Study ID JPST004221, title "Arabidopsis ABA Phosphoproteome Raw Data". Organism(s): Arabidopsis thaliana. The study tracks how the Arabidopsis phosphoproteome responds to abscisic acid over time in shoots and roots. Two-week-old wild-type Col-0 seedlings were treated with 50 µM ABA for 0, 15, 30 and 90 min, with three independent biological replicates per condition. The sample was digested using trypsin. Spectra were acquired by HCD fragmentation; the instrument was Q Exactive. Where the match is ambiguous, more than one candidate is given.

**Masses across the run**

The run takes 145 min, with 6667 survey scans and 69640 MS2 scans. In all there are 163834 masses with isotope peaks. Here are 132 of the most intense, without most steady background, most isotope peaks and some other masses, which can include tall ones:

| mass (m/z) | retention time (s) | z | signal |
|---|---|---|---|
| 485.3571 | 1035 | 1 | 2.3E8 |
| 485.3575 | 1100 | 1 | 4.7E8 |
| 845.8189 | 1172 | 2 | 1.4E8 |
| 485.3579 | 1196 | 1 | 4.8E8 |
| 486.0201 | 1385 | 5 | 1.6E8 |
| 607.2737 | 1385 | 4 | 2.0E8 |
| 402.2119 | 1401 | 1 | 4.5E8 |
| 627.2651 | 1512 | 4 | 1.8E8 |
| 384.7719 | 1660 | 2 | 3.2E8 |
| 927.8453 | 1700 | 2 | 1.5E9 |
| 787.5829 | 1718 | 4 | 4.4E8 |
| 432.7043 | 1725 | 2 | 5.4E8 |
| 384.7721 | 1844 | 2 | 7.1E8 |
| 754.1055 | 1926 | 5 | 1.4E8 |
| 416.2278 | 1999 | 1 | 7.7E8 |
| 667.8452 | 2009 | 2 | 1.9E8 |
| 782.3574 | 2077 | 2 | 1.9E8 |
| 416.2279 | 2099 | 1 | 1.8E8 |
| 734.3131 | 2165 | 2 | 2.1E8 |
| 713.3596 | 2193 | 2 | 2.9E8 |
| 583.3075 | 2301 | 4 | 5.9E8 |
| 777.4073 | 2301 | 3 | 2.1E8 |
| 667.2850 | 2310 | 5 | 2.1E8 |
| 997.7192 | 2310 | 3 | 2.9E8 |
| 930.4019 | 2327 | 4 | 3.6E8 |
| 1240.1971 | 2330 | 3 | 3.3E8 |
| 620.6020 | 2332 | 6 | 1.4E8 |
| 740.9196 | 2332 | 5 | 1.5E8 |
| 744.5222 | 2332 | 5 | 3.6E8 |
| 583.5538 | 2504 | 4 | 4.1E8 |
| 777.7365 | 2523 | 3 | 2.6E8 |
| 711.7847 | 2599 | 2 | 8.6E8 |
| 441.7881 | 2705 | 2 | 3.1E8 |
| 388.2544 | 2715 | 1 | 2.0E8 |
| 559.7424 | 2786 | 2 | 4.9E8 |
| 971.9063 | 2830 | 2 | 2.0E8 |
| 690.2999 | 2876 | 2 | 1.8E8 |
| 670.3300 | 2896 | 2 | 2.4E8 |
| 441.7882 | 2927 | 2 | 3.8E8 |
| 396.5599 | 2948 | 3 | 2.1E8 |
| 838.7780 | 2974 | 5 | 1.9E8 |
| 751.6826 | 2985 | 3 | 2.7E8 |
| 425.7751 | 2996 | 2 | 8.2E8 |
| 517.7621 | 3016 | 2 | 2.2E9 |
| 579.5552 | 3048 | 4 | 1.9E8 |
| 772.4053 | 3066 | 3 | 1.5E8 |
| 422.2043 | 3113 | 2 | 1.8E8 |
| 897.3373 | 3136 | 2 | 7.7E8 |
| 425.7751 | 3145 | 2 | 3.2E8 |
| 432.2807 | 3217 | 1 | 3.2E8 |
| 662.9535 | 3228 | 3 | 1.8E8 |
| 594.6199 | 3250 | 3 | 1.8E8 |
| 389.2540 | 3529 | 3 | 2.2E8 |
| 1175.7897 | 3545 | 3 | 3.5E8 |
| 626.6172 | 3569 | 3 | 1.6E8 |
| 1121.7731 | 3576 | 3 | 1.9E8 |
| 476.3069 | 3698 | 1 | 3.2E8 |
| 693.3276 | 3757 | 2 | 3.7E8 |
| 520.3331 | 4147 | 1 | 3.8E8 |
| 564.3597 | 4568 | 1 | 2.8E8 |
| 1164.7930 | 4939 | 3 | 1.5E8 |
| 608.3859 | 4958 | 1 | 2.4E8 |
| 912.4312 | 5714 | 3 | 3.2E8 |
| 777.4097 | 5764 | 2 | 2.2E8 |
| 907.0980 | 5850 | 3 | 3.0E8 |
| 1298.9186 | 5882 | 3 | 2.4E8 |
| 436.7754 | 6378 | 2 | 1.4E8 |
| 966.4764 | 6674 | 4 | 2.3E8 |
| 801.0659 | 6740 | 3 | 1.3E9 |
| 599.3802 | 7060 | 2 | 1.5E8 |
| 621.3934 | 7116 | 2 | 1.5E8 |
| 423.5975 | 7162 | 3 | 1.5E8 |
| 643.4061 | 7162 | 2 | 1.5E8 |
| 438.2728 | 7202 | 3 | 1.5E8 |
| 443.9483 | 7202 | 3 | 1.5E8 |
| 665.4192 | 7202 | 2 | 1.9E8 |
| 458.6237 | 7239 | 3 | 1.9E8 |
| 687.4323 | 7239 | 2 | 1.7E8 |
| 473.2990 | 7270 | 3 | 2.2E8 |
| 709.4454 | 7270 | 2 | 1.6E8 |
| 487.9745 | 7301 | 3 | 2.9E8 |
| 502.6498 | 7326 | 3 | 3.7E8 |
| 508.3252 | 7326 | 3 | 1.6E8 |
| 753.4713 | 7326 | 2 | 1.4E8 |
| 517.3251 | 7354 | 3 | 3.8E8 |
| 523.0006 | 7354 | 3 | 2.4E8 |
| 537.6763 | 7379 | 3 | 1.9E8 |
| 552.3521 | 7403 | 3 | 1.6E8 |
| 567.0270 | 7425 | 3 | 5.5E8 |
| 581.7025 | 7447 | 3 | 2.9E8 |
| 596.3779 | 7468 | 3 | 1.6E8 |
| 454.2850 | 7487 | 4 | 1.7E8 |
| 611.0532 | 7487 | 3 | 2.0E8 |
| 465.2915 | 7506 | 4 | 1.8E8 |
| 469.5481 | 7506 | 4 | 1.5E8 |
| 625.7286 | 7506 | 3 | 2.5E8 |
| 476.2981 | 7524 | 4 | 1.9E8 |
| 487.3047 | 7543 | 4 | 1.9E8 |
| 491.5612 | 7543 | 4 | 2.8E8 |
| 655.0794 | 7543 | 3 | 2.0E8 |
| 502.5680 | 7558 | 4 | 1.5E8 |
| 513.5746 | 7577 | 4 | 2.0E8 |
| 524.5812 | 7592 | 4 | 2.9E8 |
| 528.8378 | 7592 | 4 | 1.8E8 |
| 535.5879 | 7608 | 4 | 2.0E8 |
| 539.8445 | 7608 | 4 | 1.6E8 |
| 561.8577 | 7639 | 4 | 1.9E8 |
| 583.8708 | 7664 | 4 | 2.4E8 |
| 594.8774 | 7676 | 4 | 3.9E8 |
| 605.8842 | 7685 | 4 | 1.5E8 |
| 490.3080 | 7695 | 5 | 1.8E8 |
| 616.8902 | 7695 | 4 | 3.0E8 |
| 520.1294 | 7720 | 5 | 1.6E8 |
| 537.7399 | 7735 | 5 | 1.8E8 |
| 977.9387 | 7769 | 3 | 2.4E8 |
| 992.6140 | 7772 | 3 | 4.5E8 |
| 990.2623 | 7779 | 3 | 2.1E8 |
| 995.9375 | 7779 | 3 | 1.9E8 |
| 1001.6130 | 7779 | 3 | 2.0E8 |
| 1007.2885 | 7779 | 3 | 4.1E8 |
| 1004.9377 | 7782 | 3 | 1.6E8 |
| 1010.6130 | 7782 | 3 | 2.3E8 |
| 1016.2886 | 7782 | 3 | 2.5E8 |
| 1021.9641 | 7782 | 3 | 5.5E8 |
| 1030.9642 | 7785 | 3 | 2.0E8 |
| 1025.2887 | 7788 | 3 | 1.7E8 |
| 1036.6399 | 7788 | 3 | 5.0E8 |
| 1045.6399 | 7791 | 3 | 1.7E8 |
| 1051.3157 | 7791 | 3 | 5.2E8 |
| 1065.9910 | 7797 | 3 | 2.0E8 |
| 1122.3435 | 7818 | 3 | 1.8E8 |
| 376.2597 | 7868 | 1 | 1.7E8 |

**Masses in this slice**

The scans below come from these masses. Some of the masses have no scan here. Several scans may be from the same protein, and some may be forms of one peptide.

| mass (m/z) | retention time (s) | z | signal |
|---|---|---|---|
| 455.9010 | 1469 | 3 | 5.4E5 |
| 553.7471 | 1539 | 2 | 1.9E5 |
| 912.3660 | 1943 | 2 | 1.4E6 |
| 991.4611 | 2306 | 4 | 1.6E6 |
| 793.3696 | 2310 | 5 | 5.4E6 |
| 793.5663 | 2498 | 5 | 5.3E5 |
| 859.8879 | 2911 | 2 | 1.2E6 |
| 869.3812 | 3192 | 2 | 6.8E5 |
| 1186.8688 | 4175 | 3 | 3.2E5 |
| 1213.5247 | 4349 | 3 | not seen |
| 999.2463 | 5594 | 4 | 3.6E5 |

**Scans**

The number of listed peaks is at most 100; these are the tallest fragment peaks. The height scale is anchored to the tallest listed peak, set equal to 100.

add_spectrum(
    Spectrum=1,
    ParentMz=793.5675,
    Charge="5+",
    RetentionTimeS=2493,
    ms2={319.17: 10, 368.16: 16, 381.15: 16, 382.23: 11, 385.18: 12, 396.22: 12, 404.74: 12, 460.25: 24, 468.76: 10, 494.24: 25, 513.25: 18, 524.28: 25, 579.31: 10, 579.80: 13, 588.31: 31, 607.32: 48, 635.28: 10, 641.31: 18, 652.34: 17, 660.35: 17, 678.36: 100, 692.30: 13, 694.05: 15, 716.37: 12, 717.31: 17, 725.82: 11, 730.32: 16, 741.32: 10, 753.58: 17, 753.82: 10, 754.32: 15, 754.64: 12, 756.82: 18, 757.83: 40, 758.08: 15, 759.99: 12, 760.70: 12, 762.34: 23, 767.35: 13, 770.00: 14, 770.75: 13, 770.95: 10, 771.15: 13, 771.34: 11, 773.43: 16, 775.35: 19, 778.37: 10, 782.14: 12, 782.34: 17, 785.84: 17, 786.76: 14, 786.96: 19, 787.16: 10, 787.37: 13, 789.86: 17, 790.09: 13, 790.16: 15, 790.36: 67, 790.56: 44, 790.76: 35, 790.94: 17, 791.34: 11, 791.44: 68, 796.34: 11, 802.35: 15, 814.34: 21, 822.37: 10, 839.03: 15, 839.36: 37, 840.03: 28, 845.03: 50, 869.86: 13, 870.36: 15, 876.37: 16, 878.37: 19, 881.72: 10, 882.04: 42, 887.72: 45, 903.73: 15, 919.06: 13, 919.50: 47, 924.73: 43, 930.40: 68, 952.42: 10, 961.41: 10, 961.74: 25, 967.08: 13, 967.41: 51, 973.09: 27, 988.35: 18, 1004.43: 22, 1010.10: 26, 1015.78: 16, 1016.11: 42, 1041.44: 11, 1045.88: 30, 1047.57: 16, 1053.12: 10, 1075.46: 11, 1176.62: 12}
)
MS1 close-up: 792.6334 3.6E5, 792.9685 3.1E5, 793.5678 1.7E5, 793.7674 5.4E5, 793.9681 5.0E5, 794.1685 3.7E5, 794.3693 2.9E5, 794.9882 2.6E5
Interpretation: ENHLLALQQQQQQQQHQQQN(deam)ENSAM(ox)WHQGHGSR
Probability: 90%
Matched peaks:
mz,ion
678.36,b6
791.44,b7
930.40,y23^3+
790.36,precursor-NH3^5+ isotope
845.03,y21^3+
607.32,b5
919.50,b8
887.72,y22^3+
790.56,precursor-NH3^5+ 2nd isotope
1016.11,y25^3+ isotope
790.76,precursor-NH3^5+ 3rd isotope
588.31,b10^2+
973.09,y24^3+
494.24,b4
524.28,b9^2+
460.25,b8^2+
814.34,y14^2+
878.37,y15^2+
756.82,y13^2+
513.25,y5
641.31,y6
652.34,b11^2+
660.35,b6-H2O
782.34,y14-CH4SO^2+
773.43,b7-H2O
1015.78,y25^3+
381.15,b3
802.35,y20^3+
790.16,precursor-NH3^5+
870.36,y15-NH3^2+ isotope
579.80,b10-NH3^2+
692.30,y12^2+
869.86,y15-NH3^2+
716.37,b12^2+
385.18,int. QQQ
396.22,b7^2+
579.31,b10-H2O^2+
778.37,y7
319.17,y3
635.28,y11^2+

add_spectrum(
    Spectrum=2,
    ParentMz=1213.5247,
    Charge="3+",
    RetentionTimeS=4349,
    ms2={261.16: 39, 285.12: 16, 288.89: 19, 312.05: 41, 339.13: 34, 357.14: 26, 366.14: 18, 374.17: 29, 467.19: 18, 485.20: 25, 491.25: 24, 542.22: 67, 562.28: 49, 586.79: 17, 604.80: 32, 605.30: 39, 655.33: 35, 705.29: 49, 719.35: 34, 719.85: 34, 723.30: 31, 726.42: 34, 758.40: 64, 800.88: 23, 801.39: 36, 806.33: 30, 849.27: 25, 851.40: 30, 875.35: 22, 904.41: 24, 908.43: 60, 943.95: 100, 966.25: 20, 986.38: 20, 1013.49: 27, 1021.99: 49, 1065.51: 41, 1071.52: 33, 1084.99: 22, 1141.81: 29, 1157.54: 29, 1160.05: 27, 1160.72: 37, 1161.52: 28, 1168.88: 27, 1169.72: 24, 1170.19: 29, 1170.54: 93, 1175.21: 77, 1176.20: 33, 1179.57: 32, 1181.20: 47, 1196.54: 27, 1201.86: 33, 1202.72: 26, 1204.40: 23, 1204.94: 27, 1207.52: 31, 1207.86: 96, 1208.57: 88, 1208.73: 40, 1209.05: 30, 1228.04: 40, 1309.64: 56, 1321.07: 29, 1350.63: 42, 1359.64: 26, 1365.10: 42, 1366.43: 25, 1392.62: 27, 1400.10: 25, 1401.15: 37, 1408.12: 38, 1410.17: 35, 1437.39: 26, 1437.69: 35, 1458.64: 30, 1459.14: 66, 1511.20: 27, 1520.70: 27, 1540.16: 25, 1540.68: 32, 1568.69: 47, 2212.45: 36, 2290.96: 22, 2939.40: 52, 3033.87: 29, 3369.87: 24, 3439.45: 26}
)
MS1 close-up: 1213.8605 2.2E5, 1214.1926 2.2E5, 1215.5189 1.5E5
Interpretation: ESGTQGYTSSWS(ph)SASGVANTYQTPHSEPVATENK
Probability: 50%
Also possible: ESGTQGYTSSWSS(ph)ASGVANTYQTPHSEPVATENK (45%)
Matched peaks, assuming the first:
mz,ion
943.95,y17^2+
1207.86,precursor-NH3^3+
542.22,b6-H2O
1459.14,y27^2+ isotope
758.40,y7
908.43,y16^2+
1309.64,y12
1021.99,y19^2+
705.29,b7-H2O
562.28,y5
1568.69,y29^2+
1065.51,y20^2+
1228.04,y23^2+
605.30,y11^2+ isotope
261.16,y2
1408.12,y26^2+
801.39,y14^2+ isotope
655.33,y12^2+
1437.69,y13
719.85,y13^2+ isotope
719.35,y13^2+
604.80,y11^2+
723.30,b7
1207.52,precursor-H2O^3+
806.33,b8-H2O
851.40,y15^2+
1458.64,y27^2+
1321.07,y24^2+
374.17,int. SGTQ
1013.49,y19-NH3^2+
357.14,b4-H2O
485.20,b5-H2O
1540.16,y28^2+
491.25,y4
800.88,y14^2+

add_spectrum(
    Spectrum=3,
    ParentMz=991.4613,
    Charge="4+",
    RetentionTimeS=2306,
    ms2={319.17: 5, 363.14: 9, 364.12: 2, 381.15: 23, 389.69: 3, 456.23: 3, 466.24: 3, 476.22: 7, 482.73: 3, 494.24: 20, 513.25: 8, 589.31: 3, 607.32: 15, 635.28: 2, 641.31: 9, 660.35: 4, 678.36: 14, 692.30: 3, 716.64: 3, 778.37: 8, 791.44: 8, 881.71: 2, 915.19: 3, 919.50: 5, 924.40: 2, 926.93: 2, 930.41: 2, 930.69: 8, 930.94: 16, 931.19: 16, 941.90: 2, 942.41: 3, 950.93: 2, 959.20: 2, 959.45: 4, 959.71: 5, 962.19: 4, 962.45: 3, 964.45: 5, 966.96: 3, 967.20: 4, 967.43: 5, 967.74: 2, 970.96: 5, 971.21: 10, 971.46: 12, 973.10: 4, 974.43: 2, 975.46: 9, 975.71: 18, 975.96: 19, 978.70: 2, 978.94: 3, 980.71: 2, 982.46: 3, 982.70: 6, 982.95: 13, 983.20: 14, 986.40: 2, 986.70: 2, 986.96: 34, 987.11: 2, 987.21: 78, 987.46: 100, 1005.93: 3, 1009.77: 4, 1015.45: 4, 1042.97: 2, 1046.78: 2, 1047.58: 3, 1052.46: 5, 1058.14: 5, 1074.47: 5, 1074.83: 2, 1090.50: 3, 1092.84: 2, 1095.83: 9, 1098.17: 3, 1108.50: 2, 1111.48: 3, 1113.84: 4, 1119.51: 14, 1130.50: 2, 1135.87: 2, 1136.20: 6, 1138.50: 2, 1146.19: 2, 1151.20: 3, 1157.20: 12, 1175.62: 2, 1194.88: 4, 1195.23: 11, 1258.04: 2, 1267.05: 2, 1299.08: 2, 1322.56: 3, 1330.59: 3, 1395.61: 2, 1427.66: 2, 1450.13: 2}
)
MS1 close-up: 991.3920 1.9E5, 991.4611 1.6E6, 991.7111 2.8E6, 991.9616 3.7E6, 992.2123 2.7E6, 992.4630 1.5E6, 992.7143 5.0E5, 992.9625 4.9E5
Against scan 1, the neutral mass is about 0.99 Da lighter. Shared peaks include that scan's b7, b8, y3, y5, y6, y7, y11^2+ and y12^2+. Moved by the same mass, divided by the ion's charge: scan 1's y25^3+ to 1015.45.
Interpretation: ENHLLALQQQQQQQQHQQQNENSAM(ox)WHQGHGSR
Probability: 99%
Matched peaks:
mz,ion
987.46,precursor-NH3^4+ isotope
987.21,precursor-NH3^4+
986.96,precursor-H2O^4+
381.15,b3
494.24,b4
975.96,precursor-CH4SO^4+ 2nd isotope
975.71,precursor-CH4SO^4+ isotope
931.19,y31^4+ 2nd isotope
930.94,y31^4+ isotope
607.32,b5
678.36,b6
1119.51,y28^3+
1157.20,y29^3+
1095.83,y27^3+
641.31,y6
975.46,precursor-CH4SO^4+
363.14,b3-H2O
791.44,b7
778.37,y7
513.25,y5
930.69,y31^4+
476.22,b4-H2O
1058.14,y26^3+
1074.47,y18^2+
319.17,y3
964.45,y8
919.50,b8
1015.45,y25^3+
959.45,y32^4+ isotope
660.35,b6-H2O
589.31,b5-H2O
716.64,y18^3+
389.69,y7^2+
692.30,y12^2+
942.41,y16^2+ isotope
466.24,a4
1111.48,y9
1005.93,y17^2+
1330.59,y22^2+
456.23,y4
482.73,y8^2+
1258.04,y21-NH3^2+
959.20,y32^4+
364.12,b3-NH3
635.28,y11^2+
1138.50,y19^2+
1175.62,b10
941.90,y16^2+
1450.13,y24-NH3^2+

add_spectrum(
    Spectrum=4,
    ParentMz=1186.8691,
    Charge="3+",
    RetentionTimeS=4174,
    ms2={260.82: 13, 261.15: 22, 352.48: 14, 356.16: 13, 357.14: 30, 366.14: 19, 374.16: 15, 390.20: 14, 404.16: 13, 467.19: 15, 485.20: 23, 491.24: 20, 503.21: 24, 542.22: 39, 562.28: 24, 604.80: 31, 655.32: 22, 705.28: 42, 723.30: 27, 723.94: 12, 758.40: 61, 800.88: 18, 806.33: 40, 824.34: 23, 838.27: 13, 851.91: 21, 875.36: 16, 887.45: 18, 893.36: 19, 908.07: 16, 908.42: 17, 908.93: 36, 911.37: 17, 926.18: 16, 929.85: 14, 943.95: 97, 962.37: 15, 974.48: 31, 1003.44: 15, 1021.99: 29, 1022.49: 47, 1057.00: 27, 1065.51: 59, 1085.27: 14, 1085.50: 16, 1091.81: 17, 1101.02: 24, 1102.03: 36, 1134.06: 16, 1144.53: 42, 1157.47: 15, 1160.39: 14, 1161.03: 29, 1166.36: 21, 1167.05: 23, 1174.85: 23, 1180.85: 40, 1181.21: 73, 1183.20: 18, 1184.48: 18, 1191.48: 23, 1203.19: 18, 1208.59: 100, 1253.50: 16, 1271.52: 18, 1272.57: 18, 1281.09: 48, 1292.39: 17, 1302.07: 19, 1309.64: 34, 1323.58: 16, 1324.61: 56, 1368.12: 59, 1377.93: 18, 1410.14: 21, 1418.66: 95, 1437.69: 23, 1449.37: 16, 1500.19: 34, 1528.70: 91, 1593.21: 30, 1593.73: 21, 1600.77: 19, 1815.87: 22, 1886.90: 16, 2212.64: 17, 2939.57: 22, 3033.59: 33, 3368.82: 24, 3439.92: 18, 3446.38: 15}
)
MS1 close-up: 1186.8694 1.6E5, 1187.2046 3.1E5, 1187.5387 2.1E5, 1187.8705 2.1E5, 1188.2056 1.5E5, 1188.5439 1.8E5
Interpretation: ESGTQGYTSSWSSASGVANTYQTPHSEPVATENK
Probability: 99%
Matched peaks:
mz,ion
1208.59,y11
943.95,y17^2+
1418.66,y27^2+
1528.70,y29^2+
1181.21,precursor-NH3^3+
758.40,y7
1065.51,y20^2+
1368.12,y26^2+
1324.61,y25^2+
1281.09,y24^2+
1022.49,y19^2+ isotope
705.28,b7-H2O
1144.53,y22^2+
1180.85,precursor-H2O^3+
806.33,b8-H2O
542.22,b6-H2O
908.93,y16^2+ isotope
1309.64,y12
1500.19,y28^2+
604.80,y11^2+
974.48,y9
357.14,b4-H2O
1021.99,y19^2+
1057.00,y20-NH3^2+
723.30,b7
1101.02,y21^2+
503.21,b5
562.28,y5
485.20,b5-H2O
824.34,b8
1437.69,y13
655.32,y12^2+
261.15,y2
1815.87,y16
1410.14,y27-NH3^2+
491.24,y4
893.36,b9-H2O
1600.77,y14
800.88,y14^2+
887.45,y8
1184.48,b11
1271.52,b12
1272.57,y24-NH3^2+
908.42,y16^2+
911.37,b9
1253.50,b12-H2O
1886.90,y17
374.16,int. SGTQ
390.20,y3

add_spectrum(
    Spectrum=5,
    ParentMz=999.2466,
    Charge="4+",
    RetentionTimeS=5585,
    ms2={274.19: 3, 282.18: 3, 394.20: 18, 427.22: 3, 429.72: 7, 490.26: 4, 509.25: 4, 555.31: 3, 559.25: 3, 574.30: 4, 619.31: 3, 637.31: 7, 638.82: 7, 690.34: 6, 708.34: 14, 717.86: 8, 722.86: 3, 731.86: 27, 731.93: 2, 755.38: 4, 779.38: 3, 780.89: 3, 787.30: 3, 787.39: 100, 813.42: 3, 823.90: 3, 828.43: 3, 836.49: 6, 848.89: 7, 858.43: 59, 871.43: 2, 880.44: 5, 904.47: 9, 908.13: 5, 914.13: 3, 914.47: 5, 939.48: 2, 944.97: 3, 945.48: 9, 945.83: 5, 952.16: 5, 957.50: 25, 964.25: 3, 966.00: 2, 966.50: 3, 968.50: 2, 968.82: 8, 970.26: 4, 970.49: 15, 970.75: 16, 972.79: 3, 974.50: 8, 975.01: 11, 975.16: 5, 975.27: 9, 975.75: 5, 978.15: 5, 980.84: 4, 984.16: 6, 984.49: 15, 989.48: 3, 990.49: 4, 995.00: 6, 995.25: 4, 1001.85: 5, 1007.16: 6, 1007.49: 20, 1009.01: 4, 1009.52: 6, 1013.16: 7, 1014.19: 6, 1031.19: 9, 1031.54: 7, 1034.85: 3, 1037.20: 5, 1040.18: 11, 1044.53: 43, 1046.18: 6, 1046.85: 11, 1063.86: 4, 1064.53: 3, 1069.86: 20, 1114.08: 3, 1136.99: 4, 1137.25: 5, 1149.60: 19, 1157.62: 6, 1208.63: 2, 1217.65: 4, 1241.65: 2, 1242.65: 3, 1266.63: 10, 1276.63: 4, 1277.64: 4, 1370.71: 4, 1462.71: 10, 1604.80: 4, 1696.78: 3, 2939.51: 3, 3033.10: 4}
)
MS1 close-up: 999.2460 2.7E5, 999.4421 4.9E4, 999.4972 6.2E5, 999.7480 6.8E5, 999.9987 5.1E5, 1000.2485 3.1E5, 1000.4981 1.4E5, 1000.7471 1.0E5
Interpretation: VSANHQAPVKDEWPSIEKPLAPSTS(ph)SLSVAPAESEVR
Probability: 35%
Also possible: VSANHQAPVKDEWPSIEKPLAPSTSS(ph)LSVAPAESEVR (30%); VSANHQAPVKDEWPSIEKPLAPST(ph)SSLSVAPAESEVR (20%); VSANHQAPVKDEWPSIEKPLAPS(ph)TSSLSVAPAESEVR (15%)
Matched peaks, assuming the first:
mz,ion
787.39,y7
858.43,y8
1044.53,y10
731.86,b13^2+
957.50,y9
1069.86,b30^3+
1149.60,b21^2+
394.20,y7^2+
984.49,b27^3+ isotope
708.34,b7
1462.71,b13
1266.63,y24^2+
904.47,b9
637.31,b6
429.72,y8^2+
848.89,y16^2+
638.82,b12^2+
1013.16,b28^3+
1009.52,b18^2+ isotope
1046.18,b29^3+
984.16,b27^3+
995.00,precursor-NH3^4+
1157.62,y11
690.34,y6
880.44,b16^2+
490.26,y4
509.25,b5
1009.01,b18^2+
1277.64,b12 isotope
1276.63,b12
995.25,precursor-NH3^4+ isotope
574.30,b11^2+
755.38,int. PVKDEW
1217.65,y24-H3PO4^2+
1063.86,y29^3+
559.25,int. KDEW
274.19,y2
1114.08,b20^2+
619.31,y5
555.31,int. PSIEK
2939.51,b28-H3PO4
944.97,b17^2+
989.48,y19^2+
1696.78,y16
282.18,int. PLA
427.22,int. PSIE
823.90,b15^2+
722.86,b13-H2O^2+
939.48,y9-H2O
871.43,b16-H2O^2+
1241.65,b23^2+

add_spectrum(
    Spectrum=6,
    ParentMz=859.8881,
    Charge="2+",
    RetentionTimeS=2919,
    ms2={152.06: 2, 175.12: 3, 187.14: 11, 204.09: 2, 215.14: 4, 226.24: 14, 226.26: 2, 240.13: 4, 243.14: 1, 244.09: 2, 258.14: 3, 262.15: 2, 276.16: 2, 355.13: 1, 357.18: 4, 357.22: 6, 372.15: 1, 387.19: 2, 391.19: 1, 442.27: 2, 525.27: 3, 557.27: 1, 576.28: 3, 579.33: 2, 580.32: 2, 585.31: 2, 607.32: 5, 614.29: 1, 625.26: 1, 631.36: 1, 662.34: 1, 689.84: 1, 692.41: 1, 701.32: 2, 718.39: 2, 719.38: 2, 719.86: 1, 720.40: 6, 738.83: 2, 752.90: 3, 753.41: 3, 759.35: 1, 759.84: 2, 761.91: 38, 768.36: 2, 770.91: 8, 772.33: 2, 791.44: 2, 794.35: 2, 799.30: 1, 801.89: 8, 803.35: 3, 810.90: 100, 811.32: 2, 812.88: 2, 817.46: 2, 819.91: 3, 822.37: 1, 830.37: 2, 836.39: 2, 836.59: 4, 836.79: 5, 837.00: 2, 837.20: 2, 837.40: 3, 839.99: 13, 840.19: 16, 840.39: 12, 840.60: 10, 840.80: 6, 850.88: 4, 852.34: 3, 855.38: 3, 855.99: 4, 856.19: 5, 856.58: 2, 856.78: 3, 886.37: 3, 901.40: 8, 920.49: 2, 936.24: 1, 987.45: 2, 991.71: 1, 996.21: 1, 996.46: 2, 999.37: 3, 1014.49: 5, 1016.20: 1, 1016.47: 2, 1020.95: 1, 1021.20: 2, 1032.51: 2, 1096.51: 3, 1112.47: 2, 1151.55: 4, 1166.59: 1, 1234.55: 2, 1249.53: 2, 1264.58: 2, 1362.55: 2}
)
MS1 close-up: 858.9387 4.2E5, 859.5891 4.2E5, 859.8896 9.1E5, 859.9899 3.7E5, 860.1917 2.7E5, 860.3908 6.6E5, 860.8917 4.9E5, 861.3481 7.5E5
Interpretation: LENIHIAESGPS(ph)ESR
Probability: 80%
Also possible: LENIHIAES(ph)GPSESR (15%)
Matched peaks, assuming the first:
mz,ion
810.90,precursor-H3PO4^2+
901.40,y9-H3PO4
720.40,b6
607.32,b5
1014.49,y10-H3PO4
850.88,precursor-H2O^2+
215.14,a2
1151.55,y11-H3PO4
357.18,b3
576.28,y11-H3PO4^2+
803.35,y14^2+
999.37,y9
175.12,y1
794.35,y14-H2O^2+
262.15,y2
920.49,b8
1249.53,y11
1112.47,y10
701.32,y7-H3PO4
830.37,y8-H3PO4
579.33,a5
791.44,b7
738.83,y13^2+
799.30,y7
625.26,y11^2+
614.29,y6-H3PO4
243.14,b2
689.84,y13-H3PO4^2+
391.19,y3
557.27,y5-H3PO4
692.41,a6

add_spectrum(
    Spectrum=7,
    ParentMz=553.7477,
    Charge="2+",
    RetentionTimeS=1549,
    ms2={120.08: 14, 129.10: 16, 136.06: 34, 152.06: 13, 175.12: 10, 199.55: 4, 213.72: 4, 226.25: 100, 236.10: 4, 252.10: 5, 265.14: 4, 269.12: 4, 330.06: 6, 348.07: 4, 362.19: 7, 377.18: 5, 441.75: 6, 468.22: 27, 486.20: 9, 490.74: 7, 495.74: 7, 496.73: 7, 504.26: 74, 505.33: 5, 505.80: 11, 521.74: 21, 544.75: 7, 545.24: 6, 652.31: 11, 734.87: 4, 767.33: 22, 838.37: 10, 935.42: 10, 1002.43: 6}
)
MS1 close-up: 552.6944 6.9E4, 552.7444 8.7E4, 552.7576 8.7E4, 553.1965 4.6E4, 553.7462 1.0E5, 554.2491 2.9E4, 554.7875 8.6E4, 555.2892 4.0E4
Interpretation: NGPADFQSDR
Probability: 99%
Matched peaks:
mz,ion
468.22,y8^2+
767.33,y6
120.08,F immonium
652.31,y5
935.42,y8
175.12,y1
838.37,y7
496.73,y9^2+
544.75,precursor-H2O^2+
545.24,precursor-NH3^2+
252.10,b3-NH3
377.18,y3
269.12,b3

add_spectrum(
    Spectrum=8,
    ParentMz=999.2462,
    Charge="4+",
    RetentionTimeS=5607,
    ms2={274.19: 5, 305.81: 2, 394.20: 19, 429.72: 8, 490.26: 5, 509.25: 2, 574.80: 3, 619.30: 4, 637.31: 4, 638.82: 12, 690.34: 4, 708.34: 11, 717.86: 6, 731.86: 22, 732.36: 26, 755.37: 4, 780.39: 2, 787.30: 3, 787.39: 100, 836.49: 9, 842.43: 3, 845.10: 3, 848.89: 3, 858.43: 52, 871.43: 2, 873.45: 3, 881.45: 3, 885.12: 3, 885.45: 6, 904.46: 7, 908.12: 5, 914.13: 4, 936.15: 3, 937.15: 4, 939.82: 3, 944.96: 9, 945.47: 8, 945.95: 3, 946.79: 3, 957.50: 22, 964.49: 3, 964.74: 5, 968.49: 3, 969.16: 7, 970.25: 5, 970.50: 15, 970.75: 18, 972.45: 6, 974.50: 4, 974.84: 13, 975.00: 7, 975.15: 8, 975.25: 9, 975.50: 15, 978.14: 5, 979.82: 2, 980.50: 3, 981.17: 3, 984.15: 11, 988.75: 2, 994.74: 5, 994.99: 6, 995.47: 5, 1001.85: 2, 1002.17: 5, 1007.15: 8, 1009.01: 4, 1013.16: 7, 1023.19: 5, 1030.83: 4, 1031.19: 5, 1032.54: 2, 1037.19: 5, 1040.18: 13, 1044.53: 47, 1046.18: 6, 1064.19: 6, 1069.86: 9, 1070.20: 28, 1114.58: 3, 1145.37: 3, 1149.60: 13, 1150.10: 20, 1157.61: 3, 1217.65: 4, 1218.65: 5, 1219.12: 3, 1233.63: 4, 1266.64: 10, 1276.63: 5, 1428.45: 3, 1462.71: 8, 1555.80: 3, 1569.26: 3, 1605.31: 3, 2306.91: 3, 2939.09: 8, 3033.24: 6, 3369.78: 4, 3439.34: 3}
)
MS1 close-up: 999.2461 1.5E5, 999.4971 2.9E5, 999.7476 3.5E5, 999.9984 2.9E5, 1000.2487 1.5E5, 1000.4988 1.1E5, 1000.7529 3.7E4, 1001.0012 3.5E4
Interpretation: VSANHQAPVKDEWPSIEKPLAPSTS(ph)SLSVAPAESEVR
Probability: 35%
Also possible: VSANHQAPVKDEWPSIEKPLAPSTSS(ph)LSVAPAESEVR (25%); VSANHQAPVKDEWPSIEKPLAPS(ph)TSSLSVAPAESEVR (25%); VSANHQAPVKDEWPSIEKPLAPST(ph)SSLSVAPAESEVR (15%)
Matched peaks, assuming the first:
mz,ion
787.39,y7
858.43,y8
1044.53,y10
1070.20,b30^3+ isotope
732.36,b13^2+ isotope
957.50,y9
731.86,b13^2+
1150.10,b21^2+ isotope
394.20,y7^2+
1149.60,b21^2+
638.82,b12^2+
984.15,b27^3+
708.34,b7
1266.64,y24^2+
944.96,b17^2+
1069.86,b30^3+
429.72,y8^2+
1462.71,b13
1013.16,b28^3+
904.46,b9
1046.18,b29^3+
994.99,precursor-NH3^4+
490.26,y4
994.74,precursor-H2O^4+
1276.63,b12
274.19,y2
690.34,y6
637.31,b6
619.30,y5
1217.65,y24-H3PO4^2+
1009.01,b18^2+
1030.83,y28^3+
755.37,int. PVKDEW
848.89,y16^2+
1157.61,y11
509.25,b5
871.43,b16-H2O^2+

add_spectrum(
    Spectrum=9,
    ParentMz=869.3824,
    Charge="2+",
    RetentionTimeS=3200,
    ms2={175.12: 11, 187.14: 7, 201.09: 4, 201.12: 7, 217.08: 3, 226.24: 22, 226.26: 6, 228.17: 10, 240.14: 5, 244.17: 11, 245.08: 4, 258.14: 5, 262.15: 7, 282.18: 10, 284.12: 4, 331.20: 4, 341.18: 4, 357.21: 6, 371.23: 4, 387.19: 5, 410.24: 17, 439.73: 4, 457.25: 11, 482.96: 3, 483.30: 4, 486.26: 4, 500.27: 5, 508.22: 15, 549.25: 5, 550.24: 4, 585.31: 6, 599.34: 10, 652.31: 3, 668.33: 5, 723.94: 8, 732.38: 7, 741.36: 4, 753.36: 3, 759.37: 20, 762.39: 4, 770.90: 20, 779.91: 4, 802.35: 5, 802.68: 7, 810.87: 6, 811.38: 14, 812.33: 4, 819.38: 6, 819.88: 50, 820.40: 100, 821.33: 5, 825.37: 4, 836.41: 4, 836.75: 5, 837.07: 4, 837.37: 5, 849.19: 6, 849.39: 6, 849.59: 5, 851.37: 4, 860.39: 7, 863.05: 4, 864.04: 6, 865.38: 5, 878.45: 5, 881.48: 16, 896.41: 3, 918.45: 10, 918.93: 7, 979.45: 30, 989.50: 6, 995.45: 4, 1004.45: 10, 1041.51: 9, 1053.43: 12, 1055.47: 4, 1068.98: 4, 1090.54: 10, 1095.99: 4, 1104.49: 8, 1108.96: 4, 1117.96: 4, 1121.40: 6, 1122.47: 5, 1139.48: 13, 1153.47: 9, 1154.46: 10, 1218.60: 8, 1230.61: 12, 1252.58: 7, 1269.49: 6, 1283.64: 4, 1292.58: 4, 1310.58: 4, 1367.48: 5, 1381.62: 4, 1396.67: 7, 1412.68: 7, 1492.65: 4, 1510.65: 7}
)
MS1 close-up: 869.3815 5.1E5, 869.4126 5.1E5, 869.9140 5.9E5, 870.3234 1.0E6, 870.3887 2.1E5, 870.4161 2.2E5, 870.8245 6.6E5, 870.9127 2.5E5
Interpretation: S(ph)ASGHQTAWFGAPGQR
Probability: 95%
Matched peaks:
mz,ion
457.25,y4
175.12,y1
918.45,y8
1090.54,y10
1218.60,y11
1412.68,y13
732.38,y7
585.31,y6
989.50,y9
550.24,b6-H3PO4
1055.47,b10-H3PO4
741.36,y14-H2O^2+

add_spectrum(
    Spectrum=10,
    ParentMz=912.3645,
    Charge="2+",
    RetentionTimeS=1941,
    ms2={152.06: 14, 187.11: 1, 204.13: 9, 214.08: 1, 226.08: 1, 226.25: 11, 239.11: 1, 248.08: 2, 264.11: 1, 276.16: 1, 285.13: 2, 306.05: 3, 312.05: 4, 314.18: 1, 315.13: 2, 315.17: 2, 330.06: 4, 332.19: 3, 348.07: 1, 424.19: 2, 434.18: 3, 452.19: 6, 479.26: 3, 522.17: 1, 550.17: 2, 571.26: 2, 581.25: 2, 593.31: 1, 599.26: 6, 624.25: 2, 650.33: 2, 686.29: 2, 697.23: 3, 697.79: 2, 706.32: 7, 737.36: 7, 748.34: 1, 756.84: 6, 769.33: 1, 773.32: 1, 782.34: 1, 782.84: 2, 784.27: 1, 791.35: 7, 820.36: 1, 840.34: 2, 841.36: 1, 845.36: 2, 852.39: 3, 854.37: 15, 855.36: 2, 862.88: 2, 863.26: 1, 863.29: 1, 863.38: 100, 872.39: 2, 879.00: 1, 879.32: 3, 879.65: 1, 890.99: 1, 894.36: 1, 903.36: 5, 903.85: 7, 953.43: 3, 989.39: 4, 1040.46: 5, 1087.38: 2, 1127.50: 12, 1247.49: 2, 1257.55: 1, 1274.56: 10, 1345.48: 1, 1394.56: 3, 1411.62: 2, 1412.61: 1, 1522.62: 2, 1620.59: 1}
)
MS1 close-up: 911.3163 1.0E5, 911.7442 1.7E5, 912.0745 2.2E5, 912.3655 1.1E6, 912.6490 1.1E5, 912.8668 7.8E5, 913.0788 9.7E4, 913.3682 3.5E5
Interpretation: SGS(ph)THFSSTDSGNFQGK
Probability: 95%
Matched peaks:
mz,ion
863.38,precursor-H3PO4^2+
1127.50,y11
1274.56,y12
204.13,y2
737.36,y7
903.85,precursor-NH3^2+
706.32,y13^2+
791.35,y15-H3PO4^2+
756.84,y14^2+
599.26,b6-H3PO4
452.19,b5-H3PO4
903.36,precursor-H2O^2+
1040.46,y10
989.39,b10-H3PO4
953.43,y9
852.39,y8
697.23,b6
332.19,y3
479.26,y4
1394.56,b14-H3PO4
1247.49,b13-H3PO4
550.17,b5
686.29,b7-H3PO4
840.34,y15^2+
315.17,y3-NH3
315.13,b4-H3PO4
1411.62,y13
1087.38,b10
1522.62,b15-H3PO4
285.13,int. HF
650.33,y6
624.25,b13-H3PO4^2+
697.79,b14-H3PO4^2+
773.32,b8-H3PO4
314.18,y3-H2O
1620.59,b15
784.27,b7
239.11,int. TH
214.08,b3-H3PO4
1345.48,b13
522.17,a5
187.11,y2-NH3
593.31,y5

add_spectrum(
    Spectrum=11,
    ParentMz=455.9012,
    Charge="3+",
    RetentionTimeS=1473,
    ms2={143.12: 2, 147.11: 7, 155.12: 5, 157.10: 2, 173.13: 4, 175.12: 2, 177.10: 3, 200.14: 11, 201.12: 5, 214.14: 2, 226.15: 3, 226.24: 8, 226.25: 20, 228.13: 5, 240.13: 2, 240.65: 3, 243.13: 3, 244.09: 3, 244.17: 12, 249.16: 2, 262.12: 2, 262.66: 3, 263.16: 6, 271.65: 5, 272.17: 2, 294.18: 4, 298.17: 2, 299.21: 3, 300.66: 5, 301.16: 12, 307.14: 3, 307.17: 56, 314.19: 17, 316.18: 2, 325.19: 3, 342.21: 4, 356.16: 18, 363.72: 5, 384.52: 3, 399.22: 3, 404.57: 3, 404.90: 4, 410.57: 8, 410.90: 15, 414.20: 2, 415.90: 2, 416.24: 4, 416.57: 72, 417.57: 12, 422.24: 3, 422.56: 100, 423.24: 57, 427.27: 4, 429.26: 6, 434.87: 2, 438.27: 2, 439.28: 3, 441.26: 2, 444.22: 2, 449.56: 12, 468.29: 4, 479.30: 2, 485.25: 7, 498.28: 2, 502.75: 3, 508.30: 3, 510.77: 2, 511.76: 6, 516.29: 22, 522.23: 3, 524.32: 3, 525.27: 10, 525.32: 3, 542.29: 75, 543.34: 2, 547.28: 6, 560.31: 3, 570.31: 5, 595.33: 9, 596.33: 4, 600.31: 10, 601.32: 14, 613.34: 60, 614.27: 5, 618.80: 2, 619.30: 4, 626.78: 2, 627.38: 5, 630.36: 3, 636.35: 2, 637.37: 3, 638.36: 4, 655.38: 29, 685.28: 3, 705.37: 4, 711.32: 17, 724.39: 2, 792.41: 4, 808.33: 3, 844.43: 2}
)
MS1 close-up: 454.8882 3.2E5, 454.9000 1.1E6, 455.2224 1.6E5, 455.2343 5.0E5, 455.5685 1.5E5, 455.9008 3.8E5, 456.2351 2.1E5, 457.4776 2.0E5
Interpretation: KGIQDIPSGS(ph)RK
Probability: 75%
Also possible: KGIQDIPS(ph)GSRK (25%)
Matched peaks, assuming the first:
mz,ion
542.29,b5
613.34,y6-H3PO4
423.24,precursor-H3PO4^3+
307.17,y6-H3PO4^2+
655.38,b6
516.29,y5-H3PO4
356.16,y6^2+
711.32,y6
525.27,b5-NH3
147.11,y1
429.26,y4-H3PO4
271.65,b5^2+
614.27,y5
627.38,a6
570.31,y11-H3PO4^2+
363.72,y7-H3PO4^2+
619.30,y11^2+
638.36,b6-NH3
427.27,b4
299.21,b3
244.09,int. QD
637.37,b6-H2O
214.14,b4^2+
414.20,int. GIQD

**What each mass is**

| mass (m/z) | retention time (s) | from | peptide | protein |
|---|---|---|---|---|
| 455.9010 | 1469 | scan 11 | KGIQDIPSGS(ph)RK (site uncertain) | F15D2.28 |
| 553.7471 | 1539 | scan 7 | NGPADFQSDR | F15D2.28 |
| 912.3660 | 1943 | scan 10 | SGS(ph)THFSSTDSGNFQGK | F15D2.28 |
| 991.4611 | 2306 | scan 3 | ENHLLALQQQQQQQQHQQQNENSAM(ox)WHQGHGSR | F15D2.28 |
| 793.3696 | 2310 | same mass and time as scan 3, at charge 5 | ENHLLALQQQQQQQQHQQQNENSAM(ox)WHQGHGSR | F15D2.28 |
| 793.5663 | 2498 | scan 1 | ENHLLALQQQQQQQQHQQQN(deam)ENSAM(ox)WHQGHGSR | F15D2.28 |
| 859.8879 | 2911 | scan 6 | LENIHIAESGPS(ph)ESR (site uncertain) | F15D2.28 |
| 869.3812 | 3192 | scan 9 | S(ph)ASGHQTAWFGAPGQR | F15D2.28 |
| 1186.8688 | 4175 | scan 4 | ESGTQGYTSSWSSASGVANTYQTPHSEPVATENK | F15D2.28 |
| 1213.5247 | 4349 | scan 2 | ESGTQGYTSSWS(ph)SASGVANTYQTPHSEPVATENK (site uncertain) | F15D2.28 |
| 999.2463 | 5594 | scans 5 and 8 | VSANHQAPVKDEWPSIEKPLAPSTS(ph)SLSVAPAESEVR (site uncertain) | F15D2.28 |

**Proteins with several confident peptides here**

- Scans 1, 2, 3, 4, 5, 6, 7, 8, 9, 10 and 11: 8 peptides of Uncharacterized protein F15D2.28 (F15D2.28, Q9C7R4). These scans cover residues 12-23, 134-150, 156-189, 204-219, 251-297, 306-320 and 732-764 of its 858 residues.